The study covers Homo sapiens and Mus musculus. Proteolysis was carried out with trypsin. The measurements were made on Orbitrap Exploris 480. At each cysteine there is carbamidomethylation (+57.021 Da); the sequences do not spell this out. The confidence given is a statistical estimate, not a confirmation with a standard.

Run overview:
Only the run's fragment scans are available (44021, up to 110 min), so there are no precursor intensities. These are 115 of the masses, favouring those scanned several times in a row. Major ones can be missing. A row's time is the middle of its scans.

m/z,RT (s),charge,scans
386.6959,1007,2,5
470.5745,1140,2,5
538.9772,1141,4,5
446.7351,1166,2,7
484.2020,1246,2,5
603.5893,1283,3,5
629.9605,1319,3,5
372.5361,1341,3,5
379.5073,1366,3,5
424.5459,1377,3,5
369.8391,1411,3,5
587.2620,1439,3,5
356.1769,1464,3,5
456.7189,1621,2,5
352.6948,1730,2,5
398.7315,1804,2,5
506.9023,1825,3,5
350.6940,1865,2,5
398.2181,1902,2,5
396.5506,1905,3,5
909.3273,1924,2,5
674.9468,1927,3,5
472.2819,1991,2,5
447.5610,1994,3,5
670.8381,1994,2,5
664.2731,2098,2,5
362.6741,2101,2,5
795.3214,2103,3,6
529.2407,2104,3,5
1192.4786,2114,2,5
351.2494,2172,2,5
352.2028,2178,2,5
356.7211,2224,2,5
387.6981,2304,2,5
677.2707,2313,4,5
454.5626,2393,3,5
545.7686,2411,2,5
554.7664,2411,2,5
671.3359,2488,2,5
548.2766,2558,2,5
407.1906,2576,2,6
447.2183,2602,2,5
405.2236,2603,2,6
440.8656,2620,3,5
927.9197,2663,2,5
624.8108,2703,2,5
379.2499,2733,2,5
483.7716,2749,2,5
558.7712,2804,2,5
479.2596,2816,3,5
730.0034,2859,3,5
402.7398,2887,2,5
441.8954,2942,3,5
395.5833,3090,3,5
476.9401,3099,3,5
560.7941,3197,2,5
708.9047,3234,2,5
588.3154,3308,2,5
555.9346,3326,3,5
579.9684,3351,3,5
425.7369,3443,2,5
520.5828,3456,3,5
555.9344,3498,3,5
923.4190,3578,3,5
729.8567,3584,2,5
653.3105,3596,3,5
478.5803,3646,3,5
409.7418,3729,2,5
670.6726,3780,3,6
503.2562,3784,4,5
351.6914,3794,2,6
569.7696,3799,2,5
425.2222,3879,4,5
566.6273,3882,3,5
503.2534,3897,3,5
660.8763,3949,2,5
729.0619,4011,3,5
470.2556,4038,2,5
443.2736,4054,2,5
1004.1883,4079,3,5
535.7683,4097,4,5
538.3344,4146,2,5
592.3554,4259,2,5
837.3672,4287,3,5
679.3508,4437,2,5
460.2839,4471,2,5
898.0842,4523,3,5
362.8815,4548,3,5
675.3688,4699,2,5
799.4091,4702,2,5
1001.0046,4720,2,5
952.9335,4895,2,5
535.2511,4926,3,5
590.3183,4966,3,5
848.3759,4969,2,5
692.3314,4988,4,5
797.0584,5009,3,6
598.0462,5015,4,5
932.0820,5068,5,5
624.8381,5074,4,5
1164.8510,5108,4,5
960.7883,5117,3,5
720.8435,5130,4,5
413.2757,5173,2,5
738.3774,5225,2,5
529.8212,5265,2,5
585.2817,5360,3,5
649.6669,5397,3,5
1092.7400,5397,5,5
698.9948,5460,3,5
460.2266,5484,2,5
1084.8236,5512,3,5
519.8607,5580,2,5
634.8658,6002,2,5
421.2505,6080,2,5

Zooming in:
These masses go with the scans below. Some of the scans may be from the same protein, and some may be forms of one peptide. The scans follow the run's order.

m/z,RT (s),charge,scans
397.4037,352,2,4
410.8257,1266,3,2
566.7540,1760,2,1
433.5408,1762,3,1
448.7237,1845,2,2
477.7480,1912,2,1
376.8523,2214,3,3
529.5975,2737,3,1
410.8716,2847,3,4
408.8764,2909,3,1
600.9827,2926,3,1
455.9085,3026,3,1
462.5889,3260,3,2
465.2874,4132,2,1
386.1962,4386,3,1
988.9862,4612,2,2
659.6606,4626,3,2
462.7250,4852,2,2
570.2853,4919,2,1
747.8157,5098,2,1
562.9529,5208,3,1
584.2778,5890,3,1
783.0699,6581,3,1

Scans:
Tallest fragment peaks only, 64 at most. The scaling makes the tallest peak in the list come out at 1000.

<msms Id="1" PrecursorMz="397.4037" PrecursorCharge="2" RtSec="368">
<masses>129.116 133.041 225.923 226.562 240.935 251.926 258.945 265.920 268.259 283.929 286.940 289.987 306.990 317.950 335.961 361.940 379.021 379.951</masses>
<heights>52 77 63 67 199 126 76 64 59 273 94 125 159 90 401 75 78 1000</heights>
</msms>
Interpreted peaks: none made
Suggested sequence: none found

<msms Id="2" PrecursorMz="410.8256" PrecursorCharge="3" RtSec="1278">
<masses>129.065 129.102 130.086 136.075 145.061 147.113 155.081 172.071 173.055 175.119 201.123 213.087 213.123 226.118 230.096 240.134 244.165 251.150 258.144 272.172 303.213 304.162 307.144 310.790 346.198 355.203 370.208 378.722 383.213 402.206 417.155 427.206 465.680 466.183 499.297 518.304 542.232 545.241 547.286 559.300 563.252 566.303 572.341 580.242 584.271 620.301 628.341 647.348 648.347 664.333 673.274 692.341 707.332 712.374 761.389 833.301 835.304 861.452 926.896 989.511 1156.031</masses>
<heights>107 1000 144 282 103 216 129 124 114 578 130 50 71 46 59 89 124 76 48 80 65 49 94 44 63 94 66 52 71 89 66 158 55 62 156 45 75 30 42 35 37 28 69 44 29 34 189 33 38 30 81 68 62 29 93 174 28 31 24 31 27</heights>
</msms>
Interpreted peaks: 175.119 y1 +R; 427.206 y3 +HD; 542.232 y4 +D; 673.274 y5 +M; 833.301 y6 +C; 417.155 y6++; 465.680 y7++ +P; 310.790 y7+++; 173.055 b2 +DG; 145.061 a2; 466.183 y7++ iso1
Suggested sequence: DGQPCMDHDR
Confidence in the match: 99%
Source protein: Leucine--tRNA ligase, cytoplasmic (LARS1, Q9P2J5)

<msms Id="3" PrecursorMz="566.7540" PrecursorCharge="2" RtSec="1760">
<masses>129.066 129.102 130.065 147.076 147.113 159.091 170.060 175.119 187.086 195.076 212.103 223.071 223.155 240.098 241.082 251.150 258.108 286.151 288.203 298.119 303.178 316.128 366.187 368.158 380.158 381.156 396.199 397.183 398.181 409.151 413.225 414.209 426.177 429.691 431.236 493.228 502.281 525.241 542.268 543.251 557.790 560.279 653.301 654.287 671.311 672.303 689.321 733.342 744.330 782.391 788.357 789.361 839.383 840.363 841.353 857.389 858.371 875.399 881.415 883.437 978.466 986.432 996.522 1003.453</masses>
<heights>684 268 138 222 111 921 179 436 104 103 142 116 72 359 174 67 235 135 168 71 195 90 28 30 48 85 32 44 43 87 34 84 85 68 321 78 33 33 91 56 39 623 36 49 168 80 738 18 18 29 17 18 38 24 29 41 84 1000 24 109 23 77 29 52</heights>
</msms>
Interpreted peaks: 175.119 y1 +R; 303.178 y2 +Q; 431.236 y3 +Q; 560.279 y4 +E; 689.321 y5 +E; 875.399 y6 +W; 1003.453 y7 +Q; 258.108 b2 +EQ; 286.151 y2-NH3; 413.225 y3-H2O; 414.209 y3-NH3; 542.268 y4-H2O; 543.251 y4-NH3; 671.311 y5-H2O; 857.389 y6-H2O; 858.371 y6-NH3; 429.691 y6-NH3++; 986.432 y7-NH3; 493.228 y7-H2O++; 240.098 b2-H2O; 241.082 b2-NH3; 426.177 b3-H2O; 298.119 internal WE-H2O; 316.128 internal WE; 159.091 imm. W
Suggested sequence: EQWEEQQR
Confidence in the match: 99%
Source protein: U2 small nuclear ribonucleoprotein auxiliary factor 35 kDa subunit-related protein 2 (ZRSR2, Q15696)

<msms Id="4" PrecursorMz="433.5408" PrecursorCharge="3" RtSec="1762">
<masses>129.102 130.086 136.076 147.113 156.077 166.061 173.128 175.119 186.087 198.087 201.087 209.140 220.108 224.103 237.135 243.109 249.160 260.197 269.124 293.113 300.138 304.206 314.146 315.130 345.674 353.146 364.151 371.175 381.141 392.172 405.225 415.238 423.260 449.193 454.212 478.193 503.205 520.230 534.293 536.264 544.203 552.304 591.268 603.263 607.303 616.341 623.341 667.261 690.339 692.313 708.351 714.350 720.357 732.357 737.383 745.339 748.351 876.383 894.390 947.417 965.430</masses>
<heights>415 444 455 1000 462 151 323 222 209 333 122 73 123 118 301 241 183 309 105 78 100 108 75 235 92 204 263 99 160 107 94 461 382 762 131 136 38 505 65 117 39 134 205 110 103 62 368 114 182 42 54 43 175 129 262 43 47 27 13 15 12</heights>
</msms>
Interpreted peaks: 175.119 y1 +R; 392.172 y3 +GC; 449.193 y4 +G; 520.230 y5 +A; 591.268 y6 +A; 692.313 y7 +T; 894.390 y9 +MA; 965.430 y10 +A; 237.135 b2 +VH; 405.225 b4 +PA; 536.264 b5 +M; 607.303 b6 +A; 708.351 b7 +T; 503.205 y5-NH3; 745.339 y8-H2O; 876.383 y9-H2O; 947.417 y10-H2O; 690.339 b7-H2O; 345.674 b7-H2O++; 209.140 a2; 186.087 internal AGG; 300.138 internal PAM; 371.175 internal PAMA
Suggested sequence: VHPAMATAAGGCR
Confidence in the match: 99%
Source protein: Splicing factor 1 (Sf1, F6SRV1, Mus musculus)

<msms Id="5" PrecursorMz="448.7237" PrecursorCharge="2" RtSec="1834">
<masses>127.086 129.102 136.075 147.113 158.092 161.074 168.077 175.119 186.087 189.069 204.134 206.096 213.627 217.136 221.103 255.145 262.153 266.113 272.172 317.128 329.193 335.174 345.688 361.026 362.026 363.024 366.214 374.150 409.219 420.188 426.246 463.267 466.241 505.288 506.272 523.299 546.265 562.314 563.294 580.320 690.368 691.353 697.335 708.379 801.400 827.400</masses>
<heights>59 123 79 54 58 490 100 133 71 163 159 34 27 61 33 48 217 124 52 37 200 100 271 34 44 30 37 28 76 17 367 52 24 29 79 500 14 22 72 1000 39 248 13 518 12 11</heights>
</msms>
Interpreted peaks: 175.119 y1 +R; 272.172 y2 +P; 329.193 y3 +G; 426.246 y4 +P; 213.627 y4++; 523.299 y5 +P; 262.153 y5++; 580.320 y6 +G; 708.379 y7 +Q; 189.069 b2 +GM; 317.128 b3 +Q; 374.150 b4 +G; 158.092 y1-NH3; 255.145 y2-NH3; 409.219 y4-NH3; 506.272 y5-NH3; 563.294 y6-NH3; 691.353 y7-NH3; 161.074 a2; 186.087 internal QG
Suggested sequence: GMQGPPGPR
Confidence in the match: 99%
Source protein: pre-mRNA 3' end processing protein WDR33 (WDR33, Q9C0J8)

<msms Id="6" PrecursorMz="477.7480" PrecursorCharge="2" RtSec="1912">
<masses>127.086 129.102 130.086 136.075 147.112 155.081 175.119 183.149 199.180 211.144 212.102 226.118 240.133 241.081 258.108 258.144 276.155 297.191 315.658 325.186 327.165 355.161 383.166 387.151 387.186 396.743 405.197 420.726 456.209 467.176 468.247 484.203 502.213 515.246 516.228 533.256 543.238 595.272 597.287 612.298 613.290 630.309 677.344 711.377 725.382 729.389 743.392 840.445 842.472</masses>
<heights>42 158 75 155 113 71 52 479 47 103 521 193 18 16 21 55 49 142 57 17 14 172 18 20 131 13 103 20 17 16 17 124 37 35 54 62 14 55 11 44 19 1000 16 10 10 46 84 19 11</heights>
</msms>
Interpreted peaks: 147.112 y1 +K; 276.155 y2 +E; 405.197 y3 +E; 533.256 y4 +Q; 630.309 y5 +P; 315.658 y5++; 743.392 y6 +L; 840.445 y7 +P; 420.726 y7++; 212.102 b3 +GGP; 325.186 b4 +L; 129.102 y1-H2O; 130.086 y1-NH3; 258.144 y2-H2O; 387.186 y3-H2O; 515.246 y4-H2O; 516.228 y4-NH3; 612.298 y5-H2O; 725.382 y6-H2O; 297.191 a4; 127.086 internal GP-CO; 155.081 internal GP; 183.149 internal PL-CO; 211.144 internal PL; 226.118 internal PQ; 258.108 internal QE; 355.161 internal PQE; 387.151 internal QEE; 468.247 internal LPQE; 484.203 internal PQEE
Suggested sequence: GGPLPQEEK
Confidence in the match: 99%
Source protein: pre-mRNA 3' end processing protein WDR33 (WDR33, Q9C0J8)

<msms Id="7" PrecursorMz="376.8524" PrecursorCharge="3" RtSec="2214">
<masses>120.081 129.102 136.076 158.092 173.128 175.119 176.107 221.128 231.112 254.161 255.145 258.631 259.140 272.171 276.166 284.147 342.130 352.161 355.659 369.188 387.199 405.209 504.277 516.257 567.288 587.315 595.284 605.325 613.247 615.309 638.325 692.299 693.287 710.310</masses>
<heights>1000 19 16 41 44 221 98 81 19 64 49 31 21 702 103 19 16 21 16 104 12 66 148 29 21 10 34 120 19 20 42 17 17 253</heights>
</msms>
Interpreted peaks: 175.119 y1 +R; 272.171 y2 +P; 387.199 y3 +D; 516.257 b4; 258.631 b4++; 158.092 y1-NH3; 254.161 y2-H2O; 255.145 y2-NH3; 369.188 y3-H2O; 595.284 y5-H2O; 710.310 y6-H2O; 355.659 y6-H2O++; 342.130 internal DPE; 120.081 imm. F
Suggested sequence: FPRDPEDPR
Confidence in the match: 99%
Source protein: pre-mRNA 3' end processing protein WDR33 (WDR33, Q9C0J8)

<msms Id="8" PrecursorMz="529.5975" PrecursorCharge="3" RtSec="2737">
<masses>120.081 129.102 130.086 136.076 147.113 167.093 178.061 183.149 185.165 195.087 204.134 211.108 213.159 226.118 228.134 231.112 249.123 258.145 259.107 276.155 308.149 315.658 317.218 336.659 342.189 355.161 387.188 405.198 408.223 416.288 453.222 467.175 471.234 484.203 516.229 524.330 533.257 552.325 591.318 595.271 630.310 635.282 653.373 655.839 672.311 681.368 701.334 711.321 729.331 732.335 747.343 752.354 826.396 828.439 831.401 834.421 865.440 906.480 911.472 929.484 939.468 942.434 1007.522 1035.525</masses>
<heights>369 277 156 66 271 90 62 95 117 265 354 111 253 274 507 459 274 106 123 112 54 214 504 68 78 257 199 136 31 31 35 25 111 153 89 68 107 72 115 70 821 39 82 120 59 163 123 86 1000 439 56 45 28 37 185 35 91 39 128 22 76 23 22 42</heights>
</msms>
Against scan 6, this peptide measures about 632.29 Da heavier. Shared peaks include that scan's y1, y2, y3, y4, y5 and y5++.
Interpreted peaks: 147.113 y1 +K; 276.155 y2 +E; 405.198 y3 +E; 533.257 y4 +Q; 630.310 y5 +P; 315.658 y5++; 591.318 y11++; 655.839 y12++ +E; 747.343 b7; 129.102 y1-H2O; 130.086 y1-NH3; 258.145 y2-H2O; 387.188 y3-H2O; 516.229 y4-NH3; 259.107 b2-H2O; 308.149 b5-H2O++; 672.311 b6-H2O; 336.659 b6-H2O++; 729.331 b7-H2O; 939.468 b9-H2O; 249.123 a2; 226.118 internal PQ; 342.189 internal GR[+14.0157]GG; 355.161 internal PQE; 484.203 internal PQEE; 120.081 imm. F
Suggested sequence: EFEGR[+14.0157]GGPLPQEEK
Confidence in the match: 85%
Source protein: pre-mRNA 3' end processing protein WDR33 (WDR33, Q9C0J8)

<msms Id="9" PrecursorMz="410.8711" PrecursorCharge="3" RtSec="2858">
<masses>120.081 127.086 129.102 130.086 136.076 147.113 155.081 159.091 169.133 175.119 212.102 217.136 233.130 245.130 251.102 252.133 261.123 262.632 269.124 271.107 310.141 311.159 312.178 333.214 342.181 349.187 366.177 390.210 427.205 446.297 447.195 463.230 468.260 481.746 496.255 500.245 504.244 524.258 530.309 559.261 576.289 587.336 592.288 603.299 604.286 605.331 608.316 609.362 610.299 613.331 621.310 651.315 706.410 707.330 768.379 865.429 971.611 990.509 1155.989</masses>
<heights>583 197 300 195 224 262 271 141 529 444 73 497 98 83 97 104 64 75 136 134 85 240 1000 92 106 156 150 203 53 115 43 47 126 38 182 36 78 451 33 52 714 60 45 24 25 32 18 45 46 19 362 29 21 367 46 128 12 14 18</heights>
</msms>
Interpreted peaks: 175.119 y1 +R; 312.178 y2 +H; 427.205 y3 +D; 524.258 y4 +P; 262.632 y4++; 621.310 y5 +P; 311.159 y5++; 768.379 y6 +F; 865.429 y7 +P; 481.746 y8++ +P; 212.102 b3 +GGP; 269.124 b4 +G; 366.177 b5 +P; 463.230 b6 +P; 610.299 b7 +F; 603.299 y5-H2O; 604.286 y5-NH3; 592.288 b7-H2O; 127.086 internal GP-CO; 155.081 internal GP; 245.130 internal PF; 252.133 internal PGP; 310.141 internal PPD; 342.181 internal PPF; 349.187 internal PGPP; 496.255 internal PGPPF; 651.315 internal PPFPPD; 120.081 imm. F
Suggested sequence: GGPGPPFPPDHR
Confidence in the match: 99%
Source protein: pre-mRNA 3' end processing protein WDR33 (WDR33, Q9C0J8)

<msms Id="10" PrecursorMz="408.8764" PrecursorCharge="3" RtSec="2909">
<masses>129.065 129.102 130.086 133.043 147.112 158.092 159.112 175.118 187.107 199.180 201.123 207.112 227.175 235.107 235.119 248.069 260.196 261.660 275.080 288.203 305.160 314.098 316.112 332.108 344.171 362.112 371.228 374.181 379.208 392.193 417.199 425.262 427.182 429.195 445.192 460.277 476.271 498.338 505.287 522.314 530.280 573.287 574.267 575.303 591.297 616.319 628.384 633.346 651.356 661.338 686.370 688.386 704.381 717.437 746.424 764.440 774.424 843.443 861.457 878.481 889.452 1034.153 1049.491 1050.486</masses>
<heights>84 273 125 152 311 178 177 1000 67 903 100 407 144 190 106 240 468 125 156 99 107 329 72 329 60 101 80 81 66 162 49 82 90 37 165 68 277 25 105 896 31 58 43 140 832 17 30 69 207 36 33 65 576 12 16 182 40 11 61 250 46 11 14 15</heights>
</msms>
Interpreted peaks: 175.118 y1 +R; 288.203 y2 +L; 425.262 y3 +H; 522.314 y4 +P; 261.660 y4++; 651.356 y5 +E; 764.440 y6 +L; 878.481 y7 +N; 187.107 b2 +VS; 574.267 b5 +CNL; 158.092 y1-NH3; 505.287 y4-NH3; 633.346 y5-H2O; 746.424 y6-H2O; 861.457 y7-NH3; 159.112 a2; 362.112 internal SCN; 133.043 imm. C(cam)
Suggested sequence: VSCNLEPHLR
Confidence in the match: 99%
Source protein: U2 small nuclear ribonucleoprotein auxiliary factor 35 kDa subunit-related protein 2 (ZRSR2, Q15696) (or a close relative)

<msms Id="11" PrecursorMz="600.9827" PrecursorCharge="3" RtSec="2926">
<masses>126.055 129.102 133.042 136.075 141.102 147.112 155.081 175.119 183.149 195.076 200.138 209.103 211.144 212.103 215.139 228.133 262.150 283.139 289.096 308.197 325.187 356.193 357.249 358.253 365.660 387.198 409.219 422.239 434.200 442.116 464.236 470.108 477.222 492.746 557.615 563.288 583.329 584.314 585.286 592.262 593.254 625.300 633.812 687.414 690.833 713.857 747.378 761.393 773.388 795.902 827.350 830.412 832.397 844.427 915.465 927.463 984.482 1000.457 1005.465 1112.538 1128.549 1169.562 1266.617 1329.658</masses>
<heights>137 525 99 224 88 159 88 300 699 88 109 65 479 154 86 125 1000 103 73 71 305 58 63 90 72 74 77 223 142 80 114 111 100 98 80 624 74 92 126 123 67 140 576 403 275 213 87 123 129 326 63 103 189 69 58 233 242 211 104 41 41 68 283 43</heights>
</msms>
Interpreted peaks: 175.119 y1 +R; 262.150 y2 +S; 434.200 y4 +GD; 773.388 y7 +PNK; 387.198 y7++; 830.412 y8 +G; 927.463 y9 +P; 464.236 y9++; 984.482 y10 +G; 492.746 y10++; 1112.538 y11 +Q; 1169.562 y12 +G; 585.286 y12++; 1266.617 y13 +P; 633.812 y13++; 690.833 y14++ +N; 747.378 y15++ +L; 795.902 y16++ +P; 844.427 y17++ +P; 563.288 y17+++; 211.144 b2 +IP; 308.197 b3 +P; 625.300 y13-NH3++; 761.393 b16-H2O++; 183.149 a2; 155.081 internal PG; 200.138 internal LN-CO; 212.103 internal NP; 228.133 internal LN; 283.139 internal PGQ; 325.187 internal PLN; 422.239 internal PPLN
Suggested sequence: IPPLNPGQGPGPNKGDSR
Confidence in the match: 99%
Source protein: pre-mRNA 3' end processing protein WDR33 (WDR33, Q9C0J8)

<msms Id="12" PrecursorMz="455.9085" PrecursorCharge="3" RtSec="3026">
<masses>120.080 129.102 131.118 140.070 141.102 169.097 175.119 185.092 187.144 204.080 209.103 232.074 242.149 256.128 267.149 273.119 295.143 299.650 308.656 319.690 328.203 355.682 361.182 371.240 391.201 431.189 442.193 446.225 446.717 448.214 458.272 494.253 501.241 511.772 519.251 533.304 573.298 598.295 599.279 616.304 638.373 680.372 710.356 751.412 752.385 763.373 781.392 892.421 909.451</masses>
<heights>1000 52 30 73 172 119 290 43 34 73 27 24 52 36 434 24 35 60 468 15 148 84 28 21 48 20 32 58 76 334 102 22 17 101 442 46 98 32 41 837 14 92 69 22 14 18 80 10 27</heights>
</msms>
Interpreted peaks: 175.119 y1 +R; 371.240 y3 +PV; 458.272 y4 +S; 573.298 y5 +D; 710.356 y6 +H; 355.682 y6++; 781.392 y7 +A; 391.201 y7++; 909.451 y8 +Q; 511.772 y9++ +L; 892.421 y8-NH3; 446.225 y8-H2O++; 446.717 y8-NH3++
Suggested sequence: ETILQAHDSPVR
Confidence in the match: 99%
Source protein: pre-mRNA 3' end processing protein WDR33 (WDR33, Q9C0J8)

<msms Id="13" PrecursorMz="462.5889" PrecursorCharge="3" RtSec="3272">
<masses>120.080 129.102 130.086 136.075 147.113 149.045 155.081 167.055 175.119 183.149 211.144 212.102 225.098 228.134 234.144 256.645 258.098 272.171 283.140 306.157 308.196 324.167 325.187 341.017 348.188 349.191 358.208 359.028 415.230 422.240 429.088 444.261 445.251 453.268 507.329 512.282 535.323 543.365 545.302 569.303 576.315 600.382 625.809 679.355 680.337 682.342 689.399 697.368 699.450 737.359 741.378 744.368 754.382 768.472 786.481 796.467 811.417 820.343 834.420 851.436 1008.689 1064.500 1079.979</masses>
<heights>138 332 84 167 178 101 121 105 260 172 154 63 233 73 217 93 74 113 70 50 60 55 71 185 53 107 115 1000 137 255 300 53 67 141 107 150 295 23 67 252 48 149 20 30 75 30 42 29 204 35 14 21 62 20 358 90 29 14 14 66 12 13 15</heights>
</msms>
Relative to scan 11, this peptide measures about 415.18 Da lighter. Recurring here: that scan's b2 and b3. Shifted by that mass, divided by the ion's charge: scan 11's y7 to 358.208 (y3 here), y8 to 415.230 (y4 here), y9 to 512.282 (y5 here), y9++ to 256.645 (y5++ here), y10 to 569.303 (y6 here).
Interpreted peaks: 147.113 y1 +K; 358.208 y3 +PN; 415.230 y4 +G; 512.282 y5 +P; 256.645 y5++; 569.303 y6 +G; 697.368 y7 +Q; 754.382 y8 +G; 851.436 y9 +P; 211.144 b2 +IP; 308.196 b3 +P; 535.323 b5 +LN; 689.399 b7 +PG; 129.102 y1-H2O; 130.086 y1-NH3; 680.337 y7-NH3; 737.359 y8-NH3; 183.149 a2; 507.329 a5; 212.102 internal GPG; 283.140 internal PGQ; 325.187 internal PLN; 422.240 internal PPLN; 576.315 internal PPLNPG
Suggested sequence: IPPLNPGQGPGPNK
Confidence in the match: 99%
Source protein: pre-mRNA 3' end processing protein WDR33 (WDR33, Q9C0J8)

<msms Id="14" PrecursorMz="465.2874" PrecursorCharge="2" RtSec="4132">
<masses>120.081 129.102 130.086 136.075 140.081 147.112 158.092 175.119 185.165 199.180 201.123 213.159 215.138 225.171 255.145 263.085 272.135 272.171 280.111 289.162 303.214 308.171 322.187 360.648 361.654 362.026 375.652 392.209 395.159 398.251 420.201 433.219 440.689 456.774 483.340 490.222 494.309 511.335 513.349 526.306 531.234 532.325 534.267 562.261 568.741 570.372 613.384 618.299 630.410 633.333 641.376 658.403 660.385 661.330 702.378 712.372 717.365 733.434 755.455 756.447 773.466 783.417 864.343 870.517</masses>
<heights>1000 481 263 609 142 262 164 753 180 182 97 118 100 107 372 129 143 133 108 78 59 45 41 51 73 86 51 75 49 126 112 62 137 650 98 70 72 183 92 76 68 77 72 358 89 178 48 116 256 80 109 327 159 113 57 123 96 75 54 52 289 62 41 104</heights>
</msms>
Interpreted peaks: 175.119 y1 +R; 272.171 y2 +P; 532.325 y4 +LF; 660.385 y5 +Q; 773.466 y6 +L; 398.251 b3 +RLQ; 511.335 b4 +L; 658.403 b5 +F; 755.455 b6 +P; 158.092 y1-NH3; 255.145 y2-NH3; 756.447 y6-NH3; 494.309 b4-NH3; 641.376 b5-NH3; 483.340 a4; 630.410 a5; 456.774 p-NH3++; 120.081 imm. F
Suggested sequence: RLQLFPR
Confidence in the match: 99%
Source protein: Keratinocyte proline-rich protein (KPRP, Q5T749) (or a close relative), a common contaminant

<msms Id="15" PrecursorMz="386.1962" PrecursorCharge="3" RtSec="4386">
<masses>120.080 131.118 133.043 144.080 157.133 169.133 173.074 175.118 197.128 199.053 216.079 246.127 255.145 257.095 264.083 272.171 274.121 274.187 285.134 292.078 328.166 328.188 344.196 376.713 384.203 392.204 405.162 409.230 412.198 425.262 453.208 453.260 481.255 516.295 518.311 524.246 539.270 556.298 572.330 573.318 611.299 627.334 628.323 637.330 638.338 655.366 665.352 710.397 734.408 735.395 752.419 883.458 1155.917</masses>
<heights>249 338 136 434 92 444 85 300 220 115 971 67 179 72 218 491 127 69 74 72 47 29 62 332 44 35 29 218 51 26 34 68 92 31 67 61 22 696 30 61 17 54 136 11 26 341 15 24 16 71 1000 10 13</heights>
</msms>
Interpreted peaks: 175.118 y1 +R; 272.171 y2 +P; 409.230 y3 +H; 556.298 y4 +F; 655.366 y5 +V; 328.188 y5++; 752.419 y6 +P; 376.713 y6++; 883.458 y7 +M; 274.121 b2 +LC; 405.162 b3 +M; 255.145 y2-NH3; 392.204 y3-NH3; 539.270 y4-NH3; 638.338 y5-NH3; 735.395 y6-NH3; 246.127 a2; 169.133 internal PV-CO; 197.128 internal PV; 264.083 internal CM-CO; 285.134 internal FH; 292.078 internal CM; 328.166 internal MPV; 344.196 internal PVF; 384.203 internal VFH; 481.255 internal PVFH; 120.080 imm. F; 133.043 imm. C(cam)
Suggested sequence: LCMPVFHPR
Confidence in the match: 99%
Source protein: Protein arginine N-methyltransferase 5 (PRMT5, O14744)

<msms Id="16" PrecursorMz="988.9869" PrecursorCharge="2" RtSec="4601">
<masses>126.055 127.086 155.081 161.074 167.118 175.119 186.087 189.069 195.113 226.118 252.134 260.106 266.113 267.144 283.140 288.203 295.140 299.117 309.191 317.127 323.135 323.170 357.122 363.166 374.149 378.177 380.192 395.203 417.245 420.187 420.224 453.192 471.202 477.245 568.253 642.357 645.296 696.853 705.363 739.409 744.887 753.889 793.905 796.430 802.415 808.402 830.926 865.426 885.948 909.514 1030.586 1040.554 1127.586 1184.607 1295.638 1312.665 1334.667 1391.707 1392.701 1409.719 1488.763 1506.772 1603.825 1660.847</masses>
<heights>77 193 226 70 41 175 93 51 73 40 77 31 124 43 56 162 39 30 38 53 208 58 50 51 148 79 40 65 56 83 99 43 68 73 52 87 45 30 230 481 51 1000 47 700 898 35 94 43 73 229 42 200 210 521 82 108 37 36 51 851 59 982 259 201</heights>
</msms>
Interpreted peaks: 175.119 y1 +R; 288.203 y2 +L; 417.245 y3 +E; 642.357 y5 +PQ; 739.409 y6 +P; 796.430 y7 +G; 909.514 y8 +L; 1040.554 y9 +M; 1127.586 y10 +S; 1184.607 y11 +G; 1312.665 y12 +Q; 1409.719 y13 +P; 705.363 y13++; 1506.772 y14 +P; 753.889 y14++; 1603.825 y15 +P; 802.415 y15++; 1660.847 y16 +G; 830.926 y16++; 189.069 b2 +GM; 317.127 b3 +Q; 374.149 b4 +G; 471.202 b5 +P; 568.253 b6 +P; 1295.638 y12-NH3; 1391.707 y13-H2O; 1392.701 y13-NH3; 696.853 y13-NH3++; 1488.763 y14-H2O; 744.887 y14-H2O++; 793.905 y15-NH3++; 885.948 y17-H2O++; 299.117 b3-H2O; 357.122 b4-NH3; 453.192 b5-H2O; 161.074 a2; 127.086 internal GP-CO; 155.081 internal GP; 167.118 internal PP-CO; 186.087 internal QG; 195.113 internal PP; 226.118 internal PQ; 252.134 internal GPP; 260.106 internal MQ; 283.140 internal QGP; 323.170 internal PPQ; 380.192 internal QGPP; 420.224 internal PPPQ; 477.245 internal PPPQG
Suggested sequence: GMQGPPPQGSMLGPPQELR
Confidence in the match: 99%
Source protein: pre-mRNA 3' end processing protein WDR33 (WDR33, Q9C0J8)

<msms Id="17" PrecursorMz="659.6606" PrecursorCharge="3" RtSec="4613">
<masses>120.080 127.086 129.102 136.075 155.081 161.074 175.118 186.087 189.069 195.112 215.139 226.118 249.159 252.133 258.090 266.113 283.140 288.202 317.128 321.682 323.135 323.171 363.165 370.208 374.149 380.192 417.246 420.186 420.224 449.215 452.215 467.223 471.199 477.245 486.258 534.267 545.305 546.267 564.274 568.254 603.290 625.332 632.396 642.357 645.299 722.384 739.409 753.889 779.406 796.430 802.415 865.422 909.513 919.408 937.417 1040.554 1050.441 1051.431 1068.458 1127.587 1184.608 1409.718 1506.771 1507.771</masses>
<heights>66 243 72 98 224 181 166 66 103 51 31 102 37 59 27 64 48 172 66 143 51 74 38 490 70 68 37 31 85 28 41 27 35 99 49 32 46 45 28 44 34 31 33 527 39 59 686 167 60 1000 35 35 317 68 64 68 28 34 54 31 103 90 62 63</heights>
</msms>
The same neutral mass as scan 16, in a different charge state and at about the same time. Shared peaks include that scan's y8, y9, y10, y11, y13, y14, y14++ and y15++.
Interpreted peaks: 175.118 y1 +R; 288.202 y2 +L; 417.246 y3 +E; 545.305 y4 +Q; 642.357 y5 +P; 321.682 y5++; 739.409 y6 +P; 370.208 y6++; 796.430 y7 +G; 909.513 y8 +L; 1040.554 y9 +M; 1127.587 y10 +S; 1184.608 y11 +G; 1409.718 y13 +PQ; 1506.771 y14 +P; 753.889 y14++; 802.415 y15++ +P; 189.069 b2 +GM; 317.128 b3 +Q; 374.149 b4 +G; 471.199 b5 +P; 568.254 b6 +P; 937.417 b10; 1068.458 b11 +M; 625.332 y5-NH3; 722.384 y6-NH3; 779.406 y7-NH3; 919.408 b10-H2O; 1050.441 b11-H2O; 1051.431 b11-NH3; 161.074 a2; 127.086 internal GP-CO; 155.081 internal GP; 186.087 internal QG; 195.112 internal PP; 226.118 internal PQ; 252.133 internal GPP; 283.140 internal QGP; 323.171 internal PPQ; 380.192 internal QGPP; 420.224 internal PPPQ; 452.215 internal PPQE; 467.223 internal PPQGS; 477.245 internal PPPQG; 564.274 internal PPPQGS; 1507.771 y14 iso1
Suggested sequence: GMQGPPPQGSMLGPPQELR
Confidence in the match: 99%
Source protein: pre-mRNA 3' end processing protein WDR33 (WDR33, Q9C0J8)

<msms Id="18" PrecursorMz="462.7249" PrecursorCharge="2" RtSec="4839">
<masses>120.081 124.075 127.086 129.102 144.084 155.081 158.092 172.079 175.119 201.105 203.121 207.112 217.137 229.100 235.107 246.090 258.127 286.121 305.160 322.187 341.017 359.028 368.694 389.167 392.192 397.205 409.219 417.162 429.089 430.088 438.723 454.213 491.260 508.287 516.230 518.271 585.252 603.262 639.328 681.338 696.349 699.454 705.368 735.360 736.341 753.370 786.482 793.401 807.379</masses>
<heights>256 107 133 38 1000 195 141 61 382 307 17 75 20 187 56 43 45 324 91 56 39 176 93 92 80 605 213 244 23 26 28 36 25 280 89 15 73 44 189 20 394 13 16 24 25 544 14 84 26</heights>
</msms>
Interpreted peaks: 175.119 y1 +R; 322.187 y2 +F; 409.219 y3 +S; 508.287 y4 +V; 417.162 b4; 516.230 b5 +V; 603.262 b6 +S; 158.092 y1-NH3; 305.160 y2-NH3; 392.192 y3-NH3; 491.260 y4-NH3; 585.252 b6-H2O; 389.167 a4; 454.213 p-NH3++; 120.081 imm. F
Suggested sequence: SEEAVSFR
Confidence in the match: 95%
Source protein: Pecanex-like protein 1 (PCNX1, Q96RV3)

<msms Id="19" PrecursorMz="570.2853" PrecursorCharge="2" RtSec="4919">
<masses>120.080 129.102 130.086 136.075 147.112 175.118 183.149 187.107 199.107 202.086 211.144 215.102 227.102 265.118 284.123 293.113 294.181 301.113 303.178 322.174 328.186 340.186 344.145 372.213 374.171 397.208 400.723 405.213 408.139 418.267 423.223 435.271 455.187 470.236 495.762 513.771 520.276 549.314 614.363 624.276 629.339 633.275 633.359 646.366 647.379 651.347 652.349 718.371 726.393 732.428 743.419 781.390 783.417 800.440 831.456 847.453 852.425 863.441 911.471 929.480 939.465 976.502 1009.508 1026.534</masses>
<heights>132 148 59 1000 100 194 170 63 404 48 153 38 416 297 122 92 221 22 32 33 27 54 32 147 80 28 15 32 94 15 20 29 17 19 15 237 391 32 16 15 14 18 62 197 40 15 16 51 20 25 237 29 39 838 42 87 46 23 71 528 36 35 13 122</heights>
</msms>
Interpreted peaks: 147.112 y1 +K; 294.181 y2 +F; 423.223 y3 +E; 520.276 y4 +P; 633.359 y5 +L; 732.428 y6 +V; 847.453 y7 +D; 976.502 y8 +E; 293.113 b2 +YE; 408.139 b3 +D; 129.102 y1-H2O; 130.086 y1-NH3; 405.213 y3-H2O; 265.118 a2; 322.174 internal LPE-H2O; 328.186 internal DVL; 340.186 internal LPE; 344.145 internal EDV; 374.171 internal PEF; 120.080 imm. F; 136.075 imm. Y
Suggested sequence: YEDVLPEFK
Confidence in the match: 99%
Source protein: U2 small nuclear ribonucleoprotein auxiliary factor 35 kDa subunit-related protein 2 (ZRSR2, Q15696) (or a close relative)

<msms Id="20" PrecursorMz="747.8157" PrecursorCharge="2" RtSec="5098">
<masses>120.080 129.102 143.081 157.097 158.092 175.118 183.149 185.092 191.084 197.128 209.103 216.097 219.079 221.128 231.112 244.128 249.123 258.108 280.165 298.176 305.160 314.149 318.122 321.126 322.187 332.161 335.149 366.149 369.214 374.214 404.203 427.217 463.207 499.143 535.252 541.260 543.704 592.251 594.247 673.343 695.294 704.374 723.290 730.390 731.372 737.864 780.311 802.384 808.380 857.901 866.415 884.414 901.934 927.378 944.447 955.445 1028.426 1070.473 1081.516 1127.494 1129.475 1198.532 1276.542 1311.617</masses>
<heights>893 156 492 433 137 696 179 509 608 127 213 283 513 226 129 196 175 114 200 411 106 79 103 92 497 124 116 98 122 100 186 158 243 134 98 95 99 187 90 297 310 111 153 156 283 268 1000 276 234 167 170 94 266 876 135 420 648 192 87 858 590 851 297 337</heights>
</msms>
Interpreted peaks: 175.118 y1 +R; 335.149 y2 +C; 463.207 y3 +Q; 592.251 y4 +E; 723.290 y5 +M; 780.311 y6 +G; 927.378 y7 +F; 1028.426 y8 +T; 1129.475 y9 +T; 1276.542 y10 +F; 219.079 b2 +SM; 366.149 b3 +F; 158.092 y1-NH3; 318.122 y2-NH3; 695.294 y11-H2O++; 191.084 a2; 221.128 internal FT-CO; 231.112 internal FT-H2O; 249.123 internal FT; 258.108 internal EQ; 120.080 imm. F
Suggested sequence: SMFTTFGMEQCR
Confidence in the match: 90%
Source protein: U2 small nuclear ribonucleoprotein auxiliary factor 35 kDa subunit-related protein 2 (ZRSR2, Q15696) (or a close relative)

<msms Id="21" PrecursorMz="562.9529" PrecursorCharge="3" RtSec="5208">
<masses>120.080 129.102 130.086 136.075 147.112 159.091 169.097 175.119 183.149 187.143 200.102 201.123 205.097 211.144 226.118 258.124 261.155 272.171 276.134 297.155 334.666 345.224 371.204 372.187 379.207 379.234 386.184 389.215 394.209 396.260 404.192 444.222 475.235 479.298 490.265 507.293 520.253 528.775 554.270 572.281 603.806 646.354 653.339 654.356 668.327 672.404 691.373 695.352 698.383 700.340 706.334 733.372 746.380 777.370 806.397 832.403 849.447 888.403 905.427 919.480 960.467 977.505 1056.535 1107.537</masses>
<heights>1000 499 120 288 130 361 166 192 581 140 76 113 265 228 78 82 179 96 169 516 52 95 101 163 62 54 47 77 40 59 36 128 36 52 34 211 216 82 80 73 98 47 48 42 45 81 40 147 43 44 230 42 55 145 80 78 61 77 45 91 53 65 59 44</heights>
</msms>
Interpreted peaks: 147.112 y1 +K; 261.155 y2 +N; 389.215 y3 +Q; 520.253 y4 +M; 706.334 y5 +W; 777.370 y6 +A; 905.427 y7 +Q; 211.144 b2 +PI; 379.234 b4 +PA; 507.293 b5 +Q; 654.356 b6 +F; 129.102 y1-H2O; 130.086 y1-NH3; 371.204 y3-H2O; 372.187 y3-NH3; 888.403 y7-NH3; 490.265 b5-NH3; 183.149 a2; 479.298 a5; 169.097 internal PA; 200.102 internal AQ; 258.124 internal AW; 276.134 internal QF; 297.155 internal PAQ; 386.184 internal QAW; 404.192 internal QFQ; 444.222 internal PAQF; 572.281 internal PAQFQ; 700.340 internal PAQFQQ; 120.080 imm. F; 159.091 imm. W
Suggested sequence: PIPAQFQQAWMQNK
Confidence in the match: 99%
Source protein: pre-mRNA 3' end processing protein WDR33 (WDR33, Q9C0J8)

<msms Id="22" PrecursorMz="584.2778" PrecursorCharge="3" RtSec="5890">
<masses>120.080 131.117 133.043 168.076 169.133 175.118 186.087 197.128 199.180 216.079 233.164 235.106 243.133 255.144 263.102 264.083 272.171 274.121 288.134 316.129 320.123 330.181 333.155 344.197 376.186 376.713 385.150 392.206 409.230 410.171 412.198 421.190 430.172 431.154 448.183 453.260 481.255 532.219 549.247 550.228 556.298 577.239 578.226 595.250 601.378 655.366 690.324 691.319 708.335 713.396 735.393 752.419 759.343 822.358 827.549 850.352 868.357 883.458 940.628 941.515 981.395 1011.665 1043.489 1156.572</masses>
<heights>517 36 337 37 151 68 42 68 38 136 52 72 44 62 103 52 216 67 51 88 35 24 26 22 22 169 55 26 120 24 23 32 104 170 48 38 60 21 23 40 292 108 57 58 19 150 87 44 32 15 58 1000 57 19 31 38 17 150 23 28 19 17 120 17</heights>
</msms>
Compared with scan 15, the neutral mass is about 594.24 Da heavier. The peaks in common include that scan's y1, y2, y3, y4, y5, y6, y6++ and y7. Shifted by that mass: scan 15's b2 to 868.357 (b7 here).
Interpreted peaks: 175.118 y1 +R; 272.171 y2 +P; 409.230 y3 +H; 556.298 y4 +F; 655.366 y5 +V; 752.419 y6 +P; 376.713 y6++; 883.458 y7 +M; 1043.489 y8 +C; 1156.572 y9 +L; 186.087 b2 +QG; 333.155 b3 +F; 448.183 b4 +D; 595.250 b5 +F; 708.335 b6 +L; 868.357 b7 +C; 255.144 y2-NH3; 392.206 y3-NH3; 735.393 y6-NH3; 168.076 b2-H2O; 316.129 b3-NH3; 430.172 b4-H2O; 431.154 b4-NH3; 577.239 b5-H2O; 578.226 b5-NH3; 690.324 b6-H2O; 850.352 b7-H2O; 981.395 b8-H2O; 169.133 internal PV-CO; 197.128 internal PV; 235.106 internal FD-CO; 263.102 internal FD; 274.121 internal LC; 320.123 internal GFD; 344.197 internal PVF; 376.186 internal DFL; 410.171 internal FDF; 421.190 internal FLC; 481.255 internal PVFH; 120.080 imm. F; 133.043 imm. C(cam)
Suggested sequence: QGFDFLCMPVFHPR
Confidence in the match: 99%
Source protein: Protein arginine N-methyltransferase 5 (PRMT5, O14744)

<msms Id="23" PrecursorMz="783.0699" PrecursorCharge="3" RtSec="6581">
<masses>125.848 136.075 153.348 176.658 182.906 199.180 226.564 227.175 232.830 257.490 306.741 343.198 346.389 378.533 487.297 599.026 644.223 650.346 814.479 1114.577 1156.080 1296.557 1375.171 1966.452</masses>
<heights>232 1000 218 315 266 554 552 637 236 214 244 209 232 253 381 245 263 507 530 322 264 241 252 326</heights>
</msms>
Interpreted peaks: none made
Suggested sequence: unidentified

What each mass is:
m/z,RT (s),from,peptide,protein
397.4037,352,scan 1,unlabelled,-
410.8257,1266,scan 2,DGQPCMDHDR,LARS1
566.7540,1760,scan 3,EQWEEQQR,ZRSR2
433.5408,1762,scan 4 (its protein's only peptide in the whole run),VHPAMATAAGGCR,Sf1 (rests on one peptide)
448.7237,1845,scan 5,GMQGPPGPR,WDR33
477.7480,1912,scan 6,GGPLPQEEK,WDR33
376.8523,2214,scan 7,FPRDPEDPR,WDR33
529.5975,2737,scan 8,EFEGR[+14.0157]GGPLPQEEK,WDR33
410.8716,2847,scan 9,GGPGPPFPPDHR,WDR33
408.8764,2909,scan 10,VSCNLEPHLR,ZRSR2 (or a close relative)
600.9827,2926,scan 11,IPPLNPGQGPGPNKGDSR,WDR33
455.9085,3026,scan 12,ETILQAHDSPVR,WDR33
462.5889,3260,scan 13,IPPLNPGQGPGPNK,WDR33
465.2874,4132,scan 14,RLQLFPR,"KPRP (or a close relative), a contaminant"
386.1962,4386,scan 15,LCMPVFHPR,PRMT5
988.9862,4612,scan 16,GMQGPPPQGSMLGPPQELR,WDR33
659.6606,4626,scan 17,GMQGPPPQGSMLGPPQELR,WDR33
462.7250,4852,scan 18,SEEAVSFR,PCNX1
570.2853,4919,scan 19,YEDVLPEFK,ZRSR2 (or a close relative)
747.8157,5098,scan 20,SMFTTFGMEQCR,ZRSR2 (or a close relative)
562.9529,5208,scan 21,PIPAQFQQAWMQNK,WDR33
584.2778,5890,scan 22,QGFDFLCMPVFHPR,PRMT5
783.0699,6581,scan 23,unlabelled,-

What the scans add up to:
- Scans 3, 10, 19 and 20: 4 peptides of U2 small nuclear ribonucleoprotein auxiliary factor 35 kDa subunit-related protein 2 (ZRSR2, Q15696). These scans cover residues 109-116, 204-215, 240-248 and 258-267 of its 482 residues. 3 of the peptides could also come from a close relative.
- Scans 5, 6, 7, 8, 9, 11, 12, 13, 16, 17 and 21: 10 peptides of pre-mRNA 3' end processing protein WDR33 (WDR33, Q9C0J8). These scans cover residues 154-165, 499-512, 739-747, 835-853, 943-960, 1031-1044, 1048-1059 and 1087-1095 of its 1336 residues.
- Scans 15 and 22: 2 peptides of Protein arginine N-methyltransferase 5 (PRMT5, O14744). These scans cover residues 36-49 of its 637 residues.